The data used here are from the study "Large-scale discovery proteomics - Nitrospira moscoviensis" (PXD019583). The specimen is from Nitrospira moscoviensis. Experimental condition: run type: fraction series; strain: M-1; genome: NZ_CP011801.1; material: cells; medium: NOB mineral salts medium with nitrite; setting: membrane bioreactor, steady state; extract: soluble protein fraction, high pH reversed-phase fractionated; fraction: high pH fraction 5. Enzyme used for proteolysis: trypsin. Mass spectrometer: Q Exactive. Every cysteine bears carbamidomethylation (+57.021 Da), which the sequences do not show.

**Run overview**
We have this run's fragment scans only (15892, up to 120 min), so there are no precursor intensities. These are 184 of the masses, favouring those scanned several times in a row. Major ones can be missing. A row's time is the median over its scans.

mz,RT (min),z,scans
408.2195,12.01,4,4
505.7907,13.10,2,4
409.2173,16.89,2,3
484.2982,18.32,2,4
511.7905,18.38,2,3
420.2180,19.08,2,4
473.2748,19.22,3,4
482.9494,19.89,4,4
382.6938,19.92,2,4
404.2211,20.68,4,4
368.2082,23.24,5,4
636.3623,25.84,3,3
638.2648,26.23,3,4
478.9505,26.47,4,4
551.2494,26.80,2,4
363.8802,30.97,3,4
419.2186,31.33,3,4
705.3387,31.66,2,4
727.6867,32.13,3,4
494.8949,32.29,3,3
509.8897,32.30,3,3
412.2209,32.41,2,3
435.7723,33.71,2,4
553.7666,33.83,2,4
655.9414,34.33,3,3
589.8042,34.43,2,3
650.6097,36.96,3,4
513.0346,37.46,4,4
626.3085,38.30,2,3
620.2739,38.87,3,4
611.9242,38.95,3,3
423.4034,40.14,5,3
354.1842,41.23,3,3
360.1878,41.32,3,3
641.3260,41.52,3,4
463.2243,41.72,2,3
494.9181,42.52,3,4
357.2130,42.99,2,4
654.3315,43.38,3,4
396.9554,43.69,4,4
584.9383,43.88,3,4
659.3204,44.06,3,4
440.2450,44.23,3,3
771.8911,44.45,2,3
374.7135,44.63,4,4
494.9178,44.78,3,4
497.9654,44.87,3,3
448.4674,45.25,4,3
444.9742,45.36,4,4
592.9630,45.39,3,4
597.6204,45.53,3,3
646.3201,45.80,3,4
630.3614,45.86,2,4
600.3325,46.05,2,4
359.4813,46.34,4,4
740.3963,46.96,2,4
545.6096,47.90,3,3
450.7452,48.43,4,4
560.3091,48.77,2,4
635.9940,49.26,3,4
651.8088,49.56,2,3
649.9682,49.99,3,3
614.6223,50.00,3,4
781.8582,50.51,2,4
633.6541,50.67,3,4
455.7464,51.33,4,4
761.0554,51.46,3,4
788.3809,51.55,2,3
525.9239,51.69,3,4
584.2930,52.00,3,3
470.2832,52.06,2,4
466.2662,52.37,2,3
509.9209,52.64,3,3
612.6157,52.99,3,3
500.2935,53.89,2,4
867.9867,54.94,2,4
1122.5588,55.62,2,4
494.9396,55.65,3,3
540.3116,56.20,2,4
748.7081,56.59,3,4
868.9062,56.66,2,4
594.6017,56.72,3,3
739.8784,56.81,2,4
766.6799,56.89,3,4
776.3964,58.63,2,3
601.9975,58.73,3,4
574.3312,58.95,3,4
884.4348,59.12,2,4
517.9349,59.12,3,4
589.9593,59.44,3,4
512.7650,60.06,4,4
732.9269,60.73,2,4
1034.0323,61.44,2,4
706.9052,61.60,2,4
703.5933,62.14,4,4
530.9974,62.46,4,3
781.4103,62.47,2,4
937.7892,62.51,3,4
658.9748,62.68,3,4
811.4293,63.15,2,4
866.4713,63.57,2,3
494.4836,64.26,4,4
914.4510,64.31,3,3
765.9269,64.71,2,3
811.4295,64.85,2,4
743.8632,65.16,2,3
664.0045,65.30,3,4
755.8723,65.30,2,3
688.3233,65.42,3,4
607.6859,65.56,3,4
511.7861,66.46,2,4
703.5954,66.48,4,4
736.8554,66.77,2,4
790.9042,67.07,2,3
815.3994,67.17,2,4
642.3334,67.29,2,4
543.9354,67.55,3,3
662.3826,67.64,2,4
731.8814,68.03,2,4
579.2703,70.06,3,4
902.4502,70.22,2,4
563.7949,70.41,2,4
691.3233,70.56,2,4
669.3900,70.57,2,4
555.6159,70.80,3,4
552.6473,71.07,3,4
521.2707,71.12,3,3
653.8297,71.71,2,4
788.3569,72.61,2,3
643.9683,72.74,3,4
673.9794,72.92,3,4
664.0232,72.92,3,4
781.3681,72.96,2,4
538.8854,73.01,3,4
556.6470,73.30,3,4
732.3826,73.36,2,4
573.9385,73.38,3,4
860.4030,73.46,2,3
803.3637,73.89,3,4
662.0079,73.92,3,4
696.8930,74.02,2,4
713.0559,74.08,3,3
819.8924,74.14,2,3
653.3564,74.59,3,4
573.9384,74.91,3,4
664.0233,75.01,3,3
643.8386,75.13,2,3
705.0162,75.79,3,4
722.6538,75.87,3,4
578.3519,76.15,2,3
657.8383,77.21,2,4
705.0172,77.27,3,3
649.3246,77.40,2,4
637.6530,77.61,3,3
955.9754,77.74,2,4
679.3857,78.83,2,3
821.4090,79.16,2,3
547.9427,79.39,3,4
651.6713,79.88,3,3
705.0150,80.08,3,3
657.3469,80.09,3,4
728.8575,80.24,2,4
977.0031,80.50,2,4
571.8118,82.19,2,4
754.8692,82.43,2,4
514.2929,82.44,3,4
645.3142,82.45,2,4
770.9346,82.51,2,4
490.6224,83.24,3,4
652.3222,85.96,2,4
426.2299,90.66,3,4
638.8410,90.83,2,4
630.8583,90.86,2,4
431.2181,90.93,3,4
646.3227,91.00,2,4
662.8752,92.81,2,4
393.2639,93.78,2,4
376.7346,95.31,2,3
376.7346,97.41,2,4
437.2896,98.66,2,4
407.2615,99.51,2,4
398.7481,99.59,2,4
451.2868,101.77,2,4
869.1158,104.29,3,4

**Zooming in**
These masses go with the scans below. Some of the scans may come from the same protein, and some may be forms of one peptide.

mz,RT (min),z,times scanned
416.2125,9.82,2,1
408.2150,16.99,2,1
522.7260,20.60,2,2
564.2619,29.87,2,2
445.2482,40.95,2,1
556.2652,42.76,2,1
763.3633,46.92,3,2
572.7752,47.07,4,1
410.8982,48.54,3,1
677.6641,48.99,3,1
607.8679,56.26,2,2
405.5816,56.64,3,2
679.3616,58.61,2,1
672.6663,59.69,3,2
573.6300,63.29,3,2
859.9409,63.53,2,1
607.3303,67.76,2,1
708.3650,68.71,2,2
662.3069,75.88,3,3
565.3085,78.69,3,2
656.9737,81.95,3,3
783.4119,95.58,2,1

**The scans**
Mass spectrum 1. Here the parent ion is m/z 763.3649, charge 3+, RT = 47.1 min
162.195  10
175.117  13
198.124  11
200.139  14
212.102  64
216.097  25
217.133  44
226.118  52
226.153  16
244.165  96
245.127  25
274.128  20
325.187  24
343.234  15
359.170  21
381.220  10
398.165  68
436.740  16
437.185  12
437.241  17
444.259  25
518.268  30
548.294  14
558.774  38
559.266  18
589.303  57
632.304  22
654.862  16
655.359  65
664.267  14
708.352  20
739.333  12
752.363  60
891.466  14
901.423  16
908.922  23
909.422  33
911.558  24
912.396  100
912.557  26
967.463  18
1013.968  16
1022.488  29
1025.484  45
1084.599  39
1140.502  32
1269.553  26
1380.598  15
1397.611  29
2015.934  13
First choice: FPNIKGPHQEDICYATQNR - 0.99
Protein: 4-hydroxy-3-methylbut-2-enyl diphosphate reductase (ispH, A0A0K2G964)
Annotated peaks: 175.117 [y1]; 518.268 [y4]; 589.303 [y5]; 752.363 [y6]; 912.396 [y7]; 1025.484 [y8]; 1140.502 [y9]; 1269.553 [y10]; 1397.611 [y11]; 908.922 [y15^2]; 1022.488 [y17^2]; 245.127 [b2]; 359.170 [b3]; 891.466 [b8]; 632.304 [b11^2]; 1380.598 [y11-17]; 1013.968 [y17-17^2]; 437.241 [b8-18^2]; 217.133 [a2]; 212.102 [int(PN)]; 325.187 [int(PNI)]; 437.185 [int(ICY)]; 909.422 [y15^2 isotope]

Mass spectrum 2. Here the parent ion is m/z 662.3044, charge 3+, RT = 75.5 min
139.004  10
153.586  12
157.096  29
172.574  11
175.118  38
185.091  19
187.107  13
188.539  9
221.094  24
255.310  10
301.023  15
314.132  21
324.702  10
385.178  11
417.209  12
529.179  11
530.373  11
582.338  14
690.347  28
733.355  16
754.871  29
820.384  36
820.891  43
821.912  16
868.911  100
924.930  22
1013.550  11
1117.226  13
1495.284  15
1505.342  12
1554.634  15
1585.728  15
First choice: M[Oxidation]TPMETFRELENVSER - 0.90
Protein: Heat shock protein, Hsp20 family (NITMOv2_2172, A0A0K2GCK4)
Annotated peaks: 175.118 [y1]; 733.355 [y6]; 690.347 [y11^2]; 754.871 [y12^2]; 820.384 [y13^2]; 868.911 [y14^2]; 185.091 [b2-64]; 221.094 [a2]; 187.107 [int(VS)]; 820.891 [y13^2 isotope]

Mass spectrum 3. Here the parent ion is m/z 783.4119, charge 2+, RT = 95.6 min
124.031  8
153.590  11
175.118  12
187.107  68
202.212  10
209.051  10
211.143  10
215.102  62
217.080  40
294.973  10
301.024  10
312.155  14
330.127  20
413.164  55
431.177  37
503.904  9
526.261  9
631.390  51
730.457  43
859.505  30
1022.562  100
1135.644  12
First choice: DVDTIYEVPIVFR - 0.99
Protein: CTP synthase (pyrG, A0A0K2GFH0)
Annotated peaks: 175.118 [y1]; 631.390 [y5]; 730.457 [y6]; 859.505 [y7]; 1022.562 [y8]; 1135.644 [y9]; 215.102 [b2]; 330.127 [b3]; 431.177 [b4]; 413.164 [b4-18]; 187.107 [a2]; 211.143 [int(PI)]; 217.080 [int(DT)]

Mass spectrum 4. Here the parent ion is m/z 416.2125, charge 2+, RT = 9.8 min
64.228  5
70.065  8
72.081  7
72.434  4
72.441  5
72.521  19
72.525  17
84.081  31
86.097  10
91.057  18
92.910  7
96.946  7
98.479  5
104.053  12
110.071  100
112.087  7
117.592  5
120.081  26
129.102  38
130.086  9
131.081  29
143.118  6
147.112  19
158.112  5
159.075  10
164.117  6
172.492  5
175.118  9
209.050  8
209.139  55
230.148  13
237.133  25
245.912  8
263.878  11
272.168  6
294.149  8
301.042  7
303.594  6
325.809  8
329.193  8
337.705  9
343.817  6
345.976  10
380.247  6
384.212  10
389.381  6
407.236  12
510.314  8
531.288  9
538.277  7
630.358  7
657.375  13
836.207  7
First choice: HVGLMM[Oxidation]K - 0.75; else HVGLM[Oxidation]MK - 0.20
Protein: Uncharacterized protein (NITMOv2_3355, A0A0K2GGJ7)
Annotated peaks (best match): 147.112 [y1]; 294.149 [y2]; 237.133 [b2]; 407.236 [b4]; 538.277 [b5]; 129.102 [y1-18]; 130.086 [y1-17]; 230.148 [y2-64]; 630.358 [y6-64]; 209.139 [a2]; 384.212 [parent-64^2]; 72.081 [immonium V]; 84.081 [immonium K-17]; 86.097 [immonium L/I]; 104.053 [immonium M]; 110.071 [immonium H]

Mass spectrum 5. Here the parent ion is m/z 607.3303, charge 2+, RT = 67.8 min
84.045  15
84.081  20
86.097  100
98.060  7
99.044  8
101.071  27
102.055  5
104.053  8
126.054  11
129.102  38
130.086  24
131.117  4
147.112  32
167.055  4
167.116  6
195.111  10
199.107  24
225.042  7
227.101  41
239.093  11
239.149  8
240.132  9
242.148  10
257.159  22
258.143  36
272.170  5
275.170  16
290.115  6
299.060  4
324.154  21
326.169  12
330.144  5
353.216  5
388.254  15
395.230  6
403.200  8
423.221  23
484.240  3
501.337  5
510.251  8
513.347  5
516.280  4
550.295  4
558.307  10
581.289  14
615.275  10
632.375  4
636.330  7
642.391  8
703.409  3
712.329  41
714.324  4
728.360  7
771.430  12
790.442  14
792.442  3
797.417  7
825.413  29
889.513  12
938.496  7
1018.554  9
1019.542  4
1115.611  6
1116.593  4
First choice: [Gln->pyro-Glu]-QFALEELKRP - 0.99
Protein: Uncharacterized protein (NITMOv2_3355, A0A0K2GGJ7)
Annotated peaks: 272.170 [y2]; 513.347 [y4]; 642.391 [y5]; 771.430 [y6]; 330.144 [b3]; 98.060 [y1-18]; 84.045 [a1]; 84.081 [immonium K-17]; 86.097 [immonium L/I]; 101.071 [immonium Q]; 102.055 [immonium E]

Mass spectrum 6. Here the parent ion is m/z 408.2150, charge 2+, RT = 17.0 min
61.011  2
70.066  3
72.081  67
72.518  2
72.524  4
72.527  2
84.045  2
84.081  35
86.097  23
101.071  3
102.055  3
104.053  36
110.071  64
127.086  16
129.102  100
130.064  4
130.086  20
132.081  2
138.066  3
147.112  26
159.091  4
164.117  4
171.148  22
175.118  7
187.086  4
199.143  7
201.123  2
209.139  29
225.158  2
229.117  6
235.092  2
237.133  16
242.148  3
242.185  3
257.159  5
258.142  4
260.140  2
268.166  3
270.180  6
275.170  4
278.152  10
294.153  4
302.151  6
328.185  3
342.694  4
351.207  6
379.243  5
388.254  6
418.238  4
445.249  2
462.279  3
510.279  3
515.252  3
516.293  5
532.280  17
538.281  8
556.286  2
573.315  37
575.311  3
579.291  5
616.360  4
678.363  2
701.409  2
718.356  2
First choice: HVGLMMK - 0.98
Protein: Uncharacterized protein (NITMOv2_3355, A0A0K2GGJ7)
Annotated peaks: 147.112 [y1]; 278.152 [y2]; 579.291 [y5]; 678.363 [y6]; 237.133 [b2]; 294.153 [b3]; 538.281 [b5]; 129.102 [y1-18]; 130.086 [y1-17]; 260.140 [y2-18]; 209.139 [a2]; 510.279 [a5]; 270.180 [int(VGL)]; 302.151 [int(GLM)]; 72.081 [immonium V]; 84.081 [immonium K-17]; 86.097 [immonium L/I]; 104.053 [immonium M]; 110.071 [immonium H]

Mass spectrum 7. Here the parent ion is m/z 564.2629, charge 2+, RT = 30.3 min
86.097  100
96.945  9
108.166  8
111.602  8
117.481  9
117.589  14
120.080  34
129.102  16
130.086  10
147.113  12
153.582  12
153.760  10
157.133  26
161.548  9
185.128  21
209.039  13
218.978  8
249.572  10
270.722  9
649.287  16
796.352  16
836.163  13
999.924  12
First choice: IAM[Oxidation]FCNVEK - 0.99
Protein: CTP synthase (pyrG, A0A0K2GFH0)
Annotated peaks: 147.113 [y1]; 649.287 [y5]; 796.352 [y6]; 185.128 [b2]; 129.102 [y1-18]; 130.086 [y1-17]; 157.133 [a2]; 86.097 [immonium L/I]; 120.080 [immonium F]

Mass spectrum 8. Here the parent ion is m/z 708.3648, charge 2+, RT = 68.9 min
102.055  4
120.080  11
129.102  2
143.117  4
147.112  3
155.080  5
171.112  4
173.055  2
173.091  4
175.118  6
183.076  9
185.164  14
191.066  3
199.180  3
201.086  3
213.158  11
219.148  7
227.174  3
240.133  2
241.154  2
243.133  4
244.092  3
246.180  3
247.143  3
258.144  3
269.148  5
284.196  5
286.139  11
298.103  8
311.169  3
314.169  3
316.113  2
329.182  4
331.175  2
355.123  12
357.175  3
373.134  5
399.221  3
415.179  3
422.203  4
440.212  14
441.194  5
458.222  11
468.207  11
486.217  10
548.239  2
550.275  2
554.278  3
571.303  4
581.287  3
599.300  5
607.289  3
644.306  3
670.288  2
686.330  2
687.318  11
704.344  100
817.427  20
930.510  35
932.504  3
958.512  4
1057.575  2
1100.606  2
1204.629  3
First choice: EADGILIPGGFGNR - 0.99
Protein: CTP synthase (pyrG, A0A0K2GFH0)
Annotated peaks: 175.118 [y1]; 550.275 [y5]; 607.289 [y6]; 704.344 [y7]; 817.427 [y8]; 930.510 [y9]; 1100.606 [y11]; 201.086 [b2]; 316.113 [b3]; 373.134 [b4]; 486.217 [b5]; 599.300 [b6]; 687.318 [y7-17]; 183.076 [b2-18]; 298.103 [b3-18]; 355.123 [b4-18]; 468.207 [b5-18]; 581.287 [b6-18]; 102.055 [a1]; 173.091 [a2]; 458.222 [a5]; 571.303 [a6]; 143.117 [int(GI-28)]; 155.080 [int(PG)]; 171.112 [int(GI)]; 173.055 [int(DG)]; 199.180 [int(IL-28)]; 227.174 [int(IL)]; 244.092 [int(ADG)]; 284.196 [int(GIL)]; 286.139 [int(DGI)]; 357.175 [int(ADGI)]; 399.221 [int(DGIL)]; 120.080 [immonium F]

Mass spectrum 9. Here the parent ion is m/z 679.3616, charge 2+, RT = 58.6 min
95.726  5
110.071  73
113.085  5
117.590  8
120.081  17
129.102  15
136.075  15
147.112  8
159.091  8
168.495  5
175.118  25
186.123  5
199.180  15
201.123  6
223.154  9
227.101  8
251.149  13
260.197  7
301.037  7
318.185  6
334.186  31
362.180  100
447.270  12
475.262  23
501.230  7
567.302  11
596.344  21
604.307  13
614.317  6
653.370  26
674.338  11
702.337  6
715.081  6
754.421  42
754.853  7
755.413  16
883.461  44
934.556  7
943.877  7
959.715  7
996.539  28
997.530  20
First choice: [Gln->pyro-Glu]-QLHLETGPPNLR - 0.99
Protein: CTP synthase (pyrG, A0A0K2GFH0)
Annotated peaks: 175.118 [y1]; 596.344 [y5]; 653.370 [y6]; 754.421 [y7]; 883.461 [y8]; 996.539 [y9]; 567.302 [y10^2]; 362.180 [b3]; 475.262 [b4]; 604.307 [b5]; 334.186 [a3]; 447.270 [a4]; 223.154 [int(LH-28)]; 251.149 [int(LH)]; 110.071 [immonium H]

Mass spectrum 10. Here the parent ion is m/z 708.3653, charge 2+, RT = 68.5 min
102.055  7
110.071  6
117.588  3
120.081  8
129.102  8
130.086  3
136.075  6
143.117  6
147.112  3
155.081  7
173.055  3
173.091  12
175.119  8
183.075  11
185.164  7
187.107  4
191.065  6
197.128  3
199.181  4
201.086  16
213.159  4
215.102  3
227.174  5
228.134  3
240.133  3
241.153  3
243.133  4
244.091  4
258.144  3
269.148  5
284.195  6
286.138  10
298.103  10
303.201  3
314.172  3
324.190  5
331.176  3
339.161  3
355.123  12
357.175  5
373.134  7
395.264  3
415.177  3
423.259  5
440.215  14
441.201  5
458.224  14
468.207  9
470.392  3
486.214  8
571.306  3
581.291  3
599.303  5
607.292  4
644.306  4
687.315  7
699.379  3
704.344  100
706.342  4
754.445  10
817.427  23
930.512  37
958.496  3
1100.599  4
Same precursor as scan 8 and at about the same time. Recurring here: that scan's b4, b5, b6, y1, y6, y7, y8 and y9.
First choice: EADGILIPGGFGNR - 0.99
Protein: CTP synthase (pyrG, A0A0K2GFH0)
Annotated peaks: 175.119 [y1]; 607.292 [y6]; 704.344 [y7]; 817.427 [y8]; 930.512 [y9]; 201.086 [b2]; 373.134 [b4]; 486.214 [b5]; 599.303 [b6]; 687.315 [y7-17]; 183.075 [b2-18]; 298.103 [b3-18]; 355.123 [b4-18]; 468.207 [b5-18]; 581.291 [b6-18]; 102.055 [a1]; 173.091 [a2]; 458.224 [a5]; 571.306 [a6]; 155.081 [int(PG)]; 173.055 [int(DG)]; 199.181 [int(IL-28)]; 227.174 [int(IL)]; 244.091 [int(ADG)]; 284.195 [int(GIL)]; 286.138 [int(DGI)]; 357.175 [int(ADGI)]; 120.081 [immonium F]

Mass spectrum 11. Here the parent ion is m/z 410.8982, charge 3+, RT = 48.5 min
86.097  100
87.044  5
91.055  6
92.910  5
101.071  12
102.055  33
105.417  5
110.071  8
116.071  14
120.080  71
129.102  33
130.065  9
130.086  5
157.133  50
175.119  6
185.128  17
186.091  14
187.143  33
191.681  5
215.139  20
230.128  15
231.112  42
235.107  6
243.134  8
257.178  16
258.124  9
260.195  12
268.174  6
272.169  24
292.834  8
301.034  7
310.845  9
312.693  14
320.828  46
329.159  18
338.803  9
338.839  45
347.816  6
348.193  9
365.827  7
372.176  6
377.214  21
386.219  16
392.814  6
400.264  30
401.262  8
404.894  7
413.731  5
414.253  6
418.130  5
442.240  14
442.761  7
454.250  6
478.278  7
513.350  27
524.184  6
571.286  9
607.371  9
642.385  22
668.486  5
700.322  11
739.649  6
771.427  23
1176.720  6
Relative to scan 5, this peptide measures about 17.03 Da heavier. Recurring here: scan 5's y2, y4, y5 and y6.
First choice: QFALEELKRP - 0.99
Protein: Uncharacterized protein (NITMOv2_3355, A0A0K2GGJ7)
Annotated peaks: 116.071 [y1]; 272.169 [y2]; 400.264 [y3]; 513.350 [y4]; 257.178 [y4^2]; 642.385 [y5]; 771.427 [y6]; 386.219 [y6^2]; 442.761 [y7^2]; 478.278 [y8^2]; 312.693 [y5-18^2]; 377.214 [y6-18^2]; 258.124 [b2-18]; 329.159 [b3-18]; 442.240 [b4-18]; 571.286 [b5-18]; 700.322 [b6-18]; 101.071 [a1]; 404.894 [parent-18^3]; 157.133 [int(AL-28)]; 185.128 [int(AL)]; 215.139 [int(LE-28)]; 243.134 [int(LE)]; 372.176 [int(LEE)]; 86.097 [immonium L/I]; 102.055 [immonium E]; 120.080 [immonium F]

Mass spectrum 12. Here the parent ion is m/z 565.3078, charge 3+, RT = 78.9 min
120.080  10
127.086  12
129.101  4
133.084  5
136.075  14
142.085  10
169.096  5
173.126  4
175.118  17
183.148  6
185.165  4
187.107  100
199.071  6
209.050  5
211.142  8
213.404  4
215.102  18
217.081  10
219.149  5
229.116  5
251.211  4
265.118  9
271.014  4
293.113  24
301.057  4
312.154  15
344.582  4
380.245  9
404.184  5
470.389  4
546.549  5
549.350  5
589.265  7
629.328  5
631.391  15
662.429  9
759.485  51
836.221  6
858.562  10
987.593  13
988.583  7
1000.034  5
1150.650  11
Against scan 3, the neutral mass is about 128.09 Da heavier. The peaks in common include that scan's b2. Moved by the same mass: scan 3's y5 to 759.485 (y6 here), y6 to 858.562 (y7 here), y7 to 987.593 (y8 here), y8 to 1150.650 (y9 here).
First choice: DVDTIYEVPIVFRK - 0.99
Protein: CTP synthase (pyrG, A0A0K2GFH0)
Annotated peaks: 549.350 [y4]; 662.429 [y5]; 759.485 [y6]; 380.245 [y6^2]; 858.562 [y7]; 987.593 [y8]; 1150.650 [y9]; 215.102 [b2]; 129.101 [y1-18]; 187.107 [a2]; 183.148 [int(PI-28)]; 199.071 [int(DT-18)]; 211.142 [int(PI)]; 217.081 [int(DT)]; 229.116 [int(EV)]; 265.118 [int(YE-28)]; 293.113 [int(YE)]; 120.080 [immonium F]; 136.075 [immonium Y]

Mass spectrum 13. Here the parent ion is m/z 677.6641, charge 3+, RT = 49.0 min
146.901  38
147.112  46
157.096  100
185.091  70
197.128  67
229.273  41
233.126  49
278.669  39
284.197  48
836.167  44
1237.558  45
First choice: SPYPVIHLM[Oxidation]SDQQAVSDK - 0.35; else something unlisted - 0.65
Protein: CTP synthase (pyrG, A0A0K2GFH0), if the peptide is right
Annotated peaks: 147.112 [y1]; 1237.558 [y11]; 185.091 [b2]; 157.096 [a2]; 197.128 [int(PV)]

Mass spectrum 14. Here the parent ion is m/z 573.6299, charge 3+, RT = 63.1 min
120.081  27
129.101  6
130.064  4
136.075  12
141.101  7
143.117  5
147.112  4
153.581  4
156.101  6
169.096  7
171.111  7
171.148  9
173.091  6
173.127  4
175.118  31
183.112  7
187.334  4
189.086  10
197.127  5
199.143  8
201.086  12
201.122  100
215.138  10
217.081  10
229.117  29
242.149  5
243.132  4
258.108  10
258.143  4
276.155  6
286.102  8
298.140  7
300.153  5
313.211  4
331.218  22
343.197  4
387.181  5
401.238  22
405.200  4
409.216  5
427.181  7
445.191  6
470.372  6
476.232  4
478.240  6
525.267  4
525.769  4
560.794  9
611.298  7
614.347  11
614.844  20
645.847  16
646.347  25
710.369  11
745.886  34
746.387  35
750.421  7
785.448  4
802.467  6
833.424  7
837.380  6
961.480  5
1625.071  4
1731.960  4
First choice: DIAEGLAAQGFTVDRR - 0.90
Protein: Large ribosomal subunit protein bL9 (rplI, A0A0K2G6G8)
Annotated peaks: 175.118 [y1]; 331.218 [y2]; 560.794 [y10^2]; 645.847 [y12^2]; 710.369 [y13^2]; 745.886 [y14^2]; 229.117 [b2]; 300.153 [b3]; 313.211 [y2-18]; 833.424 [y7-17]; 961.480 [y8-17]; 201.122 [a2]; 143.117 [int(GL-28)]; 171.111 [int(GL)]; 173.091 [int(AE-28)]; 201.086 [int(AE)]; 242.149 [int(GLA)]; 258.108 [int(AEG)]; 120.081 [immonium F]; 646.347 [y12^2 isotope]; 746.387 [y14^2 isotope]

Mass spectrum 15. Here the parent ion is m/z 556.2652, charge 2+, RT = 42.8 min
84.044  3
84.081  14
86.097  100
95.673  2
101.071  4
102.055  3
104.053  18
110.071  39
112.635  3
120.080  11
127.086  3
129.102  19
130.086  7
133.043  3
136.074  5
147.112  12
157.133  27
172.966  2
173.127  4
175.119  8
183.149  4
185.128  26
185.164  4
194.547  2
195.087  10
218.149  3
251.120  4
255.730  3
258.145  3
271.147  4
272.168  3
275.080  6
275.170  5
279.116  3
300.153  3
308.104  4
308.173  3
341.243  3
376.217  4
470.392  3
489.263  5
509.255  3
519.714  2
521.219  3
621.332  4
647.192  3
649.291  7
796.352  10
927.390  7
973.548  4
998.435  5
Relative to scan 7, the neutral mass is about 16.00 Da lighter. The peaks in common include scan 7's b2, y1, y5 and y6.
First choice: IAMFCNVEK - 0.99
Protein: CTP synthase (pyrG, A0A0K2GFH0)
Annotated peaks: 147.112 [y1]; 489.263 [y4]; 649.291 [y5]; 796.352 [y6]; 927.390 [y7]; 998.435 [y8]; 185.128 [b2]; 129.102 [y1-18]; 130.086 [y1-17]; 258.145 [y2-18]; 157.133 [a2]; 251.120 [int(MF-28)]; 275.080 [int(CN)]; 279.116 [int(MF)]; 308.104 [int(FC)]; 84.044 [immonium E-18]; 84.081 [immonium K-17]; 86.097 [immonium L/I]; 102.055 [immonium E]; 104.053 [immonium M]; 120.080 [immonium F]; 133.043 [immonium C(cam)]

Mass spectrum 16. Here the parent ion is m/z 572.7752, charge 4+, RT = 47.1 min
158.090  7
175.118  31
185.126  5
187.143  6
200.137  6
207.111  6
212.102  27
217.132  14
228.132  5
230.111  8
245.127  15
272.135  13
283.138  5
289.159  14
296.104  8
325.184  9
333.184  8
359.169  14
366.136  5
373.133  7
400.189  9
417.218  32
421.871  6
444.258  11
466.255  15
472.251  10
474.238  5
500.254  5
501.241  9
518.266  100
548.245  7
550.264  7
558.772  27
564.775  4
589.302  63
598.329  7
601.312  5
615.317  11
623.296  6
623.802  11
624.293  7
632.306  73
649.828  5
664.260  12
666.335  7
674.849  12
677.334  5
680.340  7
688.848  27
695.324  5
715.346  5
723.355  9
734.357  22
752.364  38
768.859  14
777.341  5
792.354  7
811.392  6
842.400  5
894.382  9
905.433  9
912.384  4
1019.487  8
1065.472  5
The same neutral mass as scan 1, in a different charge state and at about the same time. The peaks in common include that scan's b2, b3, b11^2, y1, y4, y5 and y6.
First choice: FPNIKGPHQEDICYATQNR - 0.99
Protein: 4-hydroxy-3-methylbut-2-enyl diphosphate reductase (ispH, A0A0K2G964)
Annotated peaks: 175.118 [y1]; 289.159 [y2]; 417.218 [y3]; 518.266 [y4]; 589.302 [y5]; 752.364 [y6]; 245.127 [b2]; 359.169 [b3]; 472.251 [b4]; 632.306 [b11^2]; 421.871 [b11^3]; 688.848 [b12^2]; 768.859 [b13^2]; 158.090 [y1-17]; 272.135 [y2-17]; 400.189 [y3-17]; 500.254 [y4-18]; 501.241 [y4-17]; 734.357 [y6-18]; 894.382 [y7-18]; 623.296 [b11-18^2]; 680.340 [b12-17^2]; 217.132 [a2]; 444.258 [a4]; 200.137 [int(NI-28)]; 212.102 [int(PN)]; 228.132 [int(NI)]; 230.111 [int(TQ)]; 325.184 [int(PNI)]; 373.133 [int(QED)]

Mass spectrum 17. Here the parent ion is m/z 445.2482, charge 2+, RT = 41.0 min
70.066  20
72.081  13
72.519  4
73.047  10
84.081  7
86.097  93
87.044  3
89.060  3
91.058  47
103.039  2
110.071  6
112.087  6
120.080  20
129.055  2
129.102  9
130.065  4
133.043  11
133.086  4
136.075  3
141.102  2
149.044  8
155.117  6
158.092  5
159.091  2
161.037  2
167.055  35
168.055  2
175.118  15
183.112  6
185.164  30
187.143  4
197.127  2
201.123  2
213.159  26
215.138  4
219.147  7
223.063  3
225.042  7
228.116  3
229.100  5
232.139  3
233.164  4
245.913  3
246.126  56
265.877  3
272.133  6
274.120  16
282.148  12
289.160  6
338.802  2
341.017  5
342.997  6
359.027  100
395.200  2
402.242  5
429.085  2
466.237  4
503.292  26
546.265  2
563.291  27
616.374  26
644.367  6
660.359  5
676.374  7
First choice: CLITIGGR - 0.99
Protein: Putative Sugar nucleotidyltransferase (NITMOv2_0604, A0A0K2G7Y4)
Annotated peaks: 175.118 [y1]; 232.139 [y2]; 289.160 [y3]; 402.242 [y4]; 503.292 [y5]; 616.374 [y6]; 274.120 [b2]; 158.092 [y1-17]; 272.133 [y3-17]; 133.043 [a1]; 246.126 [a2]; 86.097 [immonium L/I]; 112.087 [immonium R-17]

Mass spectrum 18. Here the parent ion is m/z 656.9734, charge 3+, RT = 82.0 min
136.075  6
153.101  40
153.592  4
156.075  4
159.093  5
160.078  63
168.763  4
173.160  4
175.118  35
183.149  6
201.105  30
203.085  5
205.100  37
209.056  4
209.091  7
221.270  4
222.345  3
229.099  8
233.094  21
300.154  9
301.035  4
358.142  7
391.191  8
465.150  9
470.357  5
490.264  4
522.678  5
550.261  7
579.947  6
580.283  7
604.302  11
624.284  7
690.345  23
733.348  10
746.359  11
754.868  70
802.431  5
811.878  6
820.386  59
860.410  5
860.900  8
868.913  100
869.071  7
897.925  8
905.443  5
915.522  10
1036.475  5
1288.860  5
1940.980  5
Relative to scan 2, the neutral mass is about 15.99 Da lighter. Recurring here: scan 2's y1, y6, y11^2, y12^2, y13^2 and y14^2.
First choice: MTPMETFRELENVSER - 0.99
Protein: Heat shock protein, Hsp20 family (NITMOv2_2172, A0A0K2GCK4)
Annotated peaks: 175.118 [y1]; 391.191 [y3]; 490.264 [y4]; 604.302 [y5]; 733.348 [y6]; 690.345 [y11^2]; 754.868 [y12^2]; 820.386 [y13^2]; 868.913 [y14^2]; 233.094 [b2]; 746.359 [y12-17^2]; 811.878 [y13-17^2]; 205.100 [a2]; 201.105 [int(PM-28)]; 229.099 [int(PM)]; 358.142 [int(PME)]

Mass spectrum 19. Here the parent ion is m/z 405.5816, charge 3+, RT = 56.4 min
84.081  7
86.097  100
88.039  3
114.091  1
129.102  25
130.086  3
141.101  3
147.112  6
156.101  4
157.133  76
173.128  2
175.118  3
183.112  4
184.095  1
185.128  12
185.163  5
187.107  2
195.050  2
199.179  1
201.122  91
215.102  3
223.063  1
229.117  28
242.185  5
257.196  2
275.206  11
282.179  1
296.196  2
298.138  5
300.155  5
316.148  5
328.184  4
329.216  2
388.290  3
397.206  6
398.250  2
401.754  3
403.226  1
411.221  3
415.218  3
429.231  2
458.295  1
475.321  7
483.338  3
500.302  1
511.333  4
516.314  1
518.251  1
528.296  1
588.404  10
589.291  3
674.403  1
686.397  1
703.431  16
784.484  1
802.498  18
First choice: AIDIVDLSLKK - 0.99
Protein: 4-hydroxy-3-methylbut-2-enyl diphosphate reductase (ispH, A0A0K2G964)
Annotated peaks: 147.112 [y1]; 275.206 [y2]; 388.290 [y3]; 475.321 [y4]; 588.404 [y5]; 703.431 [y6]; 802.498 [y7]; 401.754 [y7^2]; 458.295 [y8^2]; 185.128 [b2]; 300.155 [b3]; 129.102 [y1-18]; 130.086 [y1-17]; 257.196 [y2-18]; 784.484 [y7-18]; 157.133 [a2]; 173.128 [int(LS-28)]; 183.112 [int(LS-18)]; 187.107 [int(VD-28)]; 201.122 [int(LS)]; 215.102 [int(VD)]; 229.117 [int(ID)]; 242.185 [int(LK)]; 298.138 [int(DLS-18)]; 316.148 [int(DLS)]; 328.184 [int(DIV)]; 329.216 [int(SLK)]; 415.218 [int(VDLS)]; 429.231 [int(DLSL)]; 84.081 [immonium K-17]; 86.097 [immonium L/I]; 88.039 [immonium D]

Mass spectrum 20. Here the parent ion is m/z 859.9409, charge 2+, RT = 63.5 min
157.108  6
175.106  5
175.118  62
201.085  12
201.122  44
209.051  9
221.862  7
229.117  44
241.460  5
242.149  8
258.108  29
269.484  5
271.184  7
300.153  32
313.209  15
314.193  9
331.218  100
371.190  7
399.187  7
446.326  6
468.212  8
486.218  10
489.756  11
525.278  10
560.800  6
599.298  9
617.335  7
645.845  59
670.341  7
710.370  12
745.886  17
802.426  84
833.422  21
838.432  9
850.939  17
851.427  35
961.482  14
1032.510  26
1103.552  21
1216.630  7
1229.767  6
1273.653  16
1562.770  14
Same neutral mass as scan 14, at another charge and at about the same time. Recurring here: that scan's b2, b3, y1, y2, y10^2, y12^2, y13^2 and y14^2.
First choice: DIAEGLAAQGFTVDRR - 0.99
Protein: Large ribosomal subunit protein bL9 (rplI, A0A0K2G6G8)
Annotated peaks: 175.118 [y1]; 331.218 [y2]; 489.756 [y8^2]; 525.278 [y9^2]; 560.800 [y10^2]; 617.335 [y11^2]; 645.845 [y12^2]; 710.370 [y13^2]; 745.886 [y14^2]; 802.426 [y15^2]; 229.117 [b2]; 300.153 [b3]; 486.218 [b5]; 599.298 [b6]; 670.341 [b7]; 157.108 [y1-18]; 313.209 [y2-18]; 314.193 [y2-17]; 833.422 [y7-17]; 961.482 [y8-17]; 1032.510 [y9-17]; 1103.552 [y10-17]; 1216.630 [y11-17]; 468.212 [b5-18]; 201.122 [a2]; 850.939 [parent-18^2]; 851.427 [parent-17^2]; 201.085 [int(AE)]; 242.149 [int(GLA)]; 258.108 [int(AEG)]; 371.190 [int(IAEG)]

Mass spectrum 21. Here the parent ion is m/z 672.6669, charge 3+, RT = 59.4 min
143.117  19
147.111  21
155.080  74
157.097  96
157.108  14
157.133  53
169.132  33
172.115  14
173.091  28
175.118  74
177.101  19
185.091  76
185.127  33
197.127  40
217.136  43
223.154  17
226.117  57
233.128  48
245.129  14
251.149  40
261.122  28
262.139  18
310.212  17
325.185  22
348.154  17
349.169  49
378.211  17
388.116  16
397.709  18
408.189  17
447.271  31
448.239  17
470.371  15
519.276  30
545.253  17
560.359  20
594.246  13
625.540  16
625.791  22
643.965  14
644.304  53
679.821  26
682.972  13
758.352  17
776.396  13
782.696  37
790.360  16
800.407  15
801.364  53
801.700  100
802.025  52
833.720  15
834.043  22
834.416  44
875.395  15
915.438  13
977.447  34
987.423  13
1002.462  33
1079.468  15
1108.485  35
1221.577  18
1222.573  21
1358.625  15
First choice: SPYPVIHLMSDQQAVSDK with an M+1 precursor - 0.99
Protein: CTP synthase (pyrG, A0A0K2GFH0)
Annotated peaks: 147.111 [y1]; 262.139 [y2]; 349.169 [y3]; 448.239 [y4]; 519.276 [y5]; 977.447 [y9]; 1108.485 [y10]; 1221.577 [y11]; 1358.625 [y12]; 679.821 [y12^2]; 834.416 [y15^2]; 185.091 [b2]; 348.154 [b3]; 397.709 [b7^2]; 758.352 [y7-17]; 776.396 [b7-18]; 1222.573 [b11-18]; 157.097 [a2]; 310.212 [int(PVI)]; 447.271 [int(PVIH)]

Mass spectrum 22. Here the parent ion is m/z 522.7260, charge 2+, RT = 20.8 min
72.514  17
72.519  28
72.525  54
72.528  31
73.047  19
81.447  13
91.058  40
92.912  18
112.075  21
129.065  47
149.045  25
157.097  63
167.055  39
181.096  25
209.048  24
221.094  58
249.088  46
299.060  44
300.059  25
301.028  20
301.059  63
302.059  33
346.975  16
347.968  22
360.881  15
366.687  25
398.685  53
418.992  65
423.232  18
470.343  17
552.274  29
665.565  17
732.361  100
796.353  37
First choice: M[Oxidation]TPM[Oxidation]ETFR - 0.90
Protein: Heat shock protein, Hsp20 family (NITMOv2_2172, A0A0K2GCK4)
Annotated peaks: 423.232 [y3]; 552.274 [y4]; 796.353 [y6]; 398.685 [y6^2]; 249.088 [b2]; 732.361 [y6-64]; 366.687 [y6-64^2]; 221.094 [a2]

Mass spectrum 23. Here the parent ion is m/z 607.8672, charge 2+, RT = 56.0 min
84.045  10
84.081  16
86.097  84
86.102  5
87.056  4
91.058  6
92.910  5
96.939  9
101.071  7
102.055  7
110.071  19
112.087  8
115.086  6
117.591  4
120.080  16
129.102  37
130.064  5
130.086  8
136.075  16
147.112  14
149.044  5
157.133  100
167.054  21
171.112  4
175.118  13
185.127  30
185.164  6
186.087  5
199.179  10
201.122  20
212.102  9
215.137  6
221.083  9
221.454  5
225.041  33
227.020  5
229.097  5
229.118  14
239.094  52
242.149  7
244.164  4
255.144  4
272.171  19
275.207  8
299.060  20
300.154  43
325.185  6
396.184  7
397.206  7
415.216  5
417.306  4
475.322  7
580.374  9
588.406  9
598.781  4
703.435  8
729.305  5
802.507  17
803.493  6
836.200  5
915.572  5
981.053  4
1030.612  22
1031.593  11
The same neutral mass as scan 19, at another charge and at about the same time. Shared peaks include scan 19's b2, b3, y1, y2, y4, y5, y6 and y7.
First choice: AIDIVDLSLKK - 0.99
Protein: 4-hydroxy-3-methylbut-2-enyl diphosphate reductase (ispH, A0A0K2G964)
Annotated peaks: 147.112 [y1]; 275.207 [y2]; 475.322 [y4]; 588.406 [y5]; 703.435 [y6]; 802.507 [y7]; 915.572 [y8]; 1030.612 [y9]; 185.127 [b2]; 300.154 [b3]; 129.102 [y1-18]; 130.086 [y1-17]; 157.133 [a2]; 201.122 [int(LS)]; 229.118 [int(ID)]; 415.216 [int(VDLS)]; 84.081 [immonium K-17]; 86.097 [immonium L/I]

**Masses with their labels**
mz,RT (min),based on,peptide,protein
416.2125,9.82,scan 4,HVGLMM[Oxidation]K (site uncertain),Uncharacterized protein (A0A0K2GGJ7)
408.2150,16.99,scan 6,HVGLMMK,Uncharacterized protein (A0A0K2GGJ7)
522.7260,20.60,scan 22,M[Oxidation]TPM[Oxidation]ETFR,"Heat shock protein, Hsp20 family (A0A0K2GCK4)"
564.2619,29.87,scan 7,IAM[Oxidation]FCNVEK,pyrG
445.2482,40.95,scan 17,CLITIGGR,Putative Sugar nucleotidyltransferase (A0A0K2G7Y4)
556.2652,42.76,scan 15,IAMFCNVEK,pyrG
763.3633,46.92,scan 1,FPNIKGPHQEDICYATQNR,ispH
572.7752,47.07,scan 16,FPNIKGPHQEDICYATQNR,ispH
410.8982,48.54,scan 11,QFALEELKRP,Uncharacterized protein (A0A0K2GGJ7)
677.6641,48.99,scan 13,SPYPVIHLM[Oxidation]SDQQAVSDK (only a guess),"pyrG, if the peptide is right"
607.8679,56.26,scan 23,AIDIVDLSLKK,ispH
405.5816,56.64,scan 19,AIDIVDLSLKK,ispH
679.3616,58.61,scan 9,[Gln->pyro-Glu]-QLHLETGPPNLR,pyrG
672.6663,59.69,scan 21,SPYPVIHLMSDQQAVSDK with an M+1 precursor,pyrG
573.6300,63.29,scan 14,DIAEGLAAQGFTVDRR,rplI
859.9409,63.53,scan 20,DIAEGLAAQGFTVDRR,rplI
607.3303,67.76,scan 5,[Gln->pyro-Glu]-QFALEELKRP,Uncharacterized protein (A0A0K2GGJ7)
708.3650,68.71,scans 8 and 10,EADGILIPGGFGNR,pyrG
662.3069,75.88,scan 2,M[Oxidation]TPMETFRELENVSER,"Heat shock protein, Hsp20 family (A0A0K2GCK4)"
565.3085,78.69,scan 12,DVDTIYEVPIVFRK,pyrG
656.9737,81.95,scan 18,MTPMETFRELENVSER,"Heat shock protein, Hsp20 family (A0A0K2GCK4)"
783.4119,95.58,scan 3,DVDTIYEVPIVFR,pyrG

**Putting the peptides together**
- Scans 1, 16, 19 and 23: 2 peptides of 4-hydroxy-3-methylbut-2-enyl diphosphate reductase (ispH, A0A0K2G964). These scans cover residues 18-28 and 182-200 of its 313 residues.
- Scans 2, 18 and 22: 2 peptides of Heat shock protein, Hsp20 family (NITMOv2_2172, A0A0K2GCK4). These scans cover residues 6-21 of its 153 residues.
- Scans 3, 7, 8, 9, 10, 12, 15 and 21: 6 peptides of CTP synthase (pyrG, A0A0K2GFH0). These scans cover residues 223-231, 239-252, 262-273, 343-356 and 408-425 of its 533 residues. Scan 13 may belong here too.
- Scans 4, 5, 6 and 11: 2 peptides of Uncharacterized protein (NITMOv2_3355, A0A0K2GGJ7). These scans cover residues 143-149 and 221-230 of its 230 residues.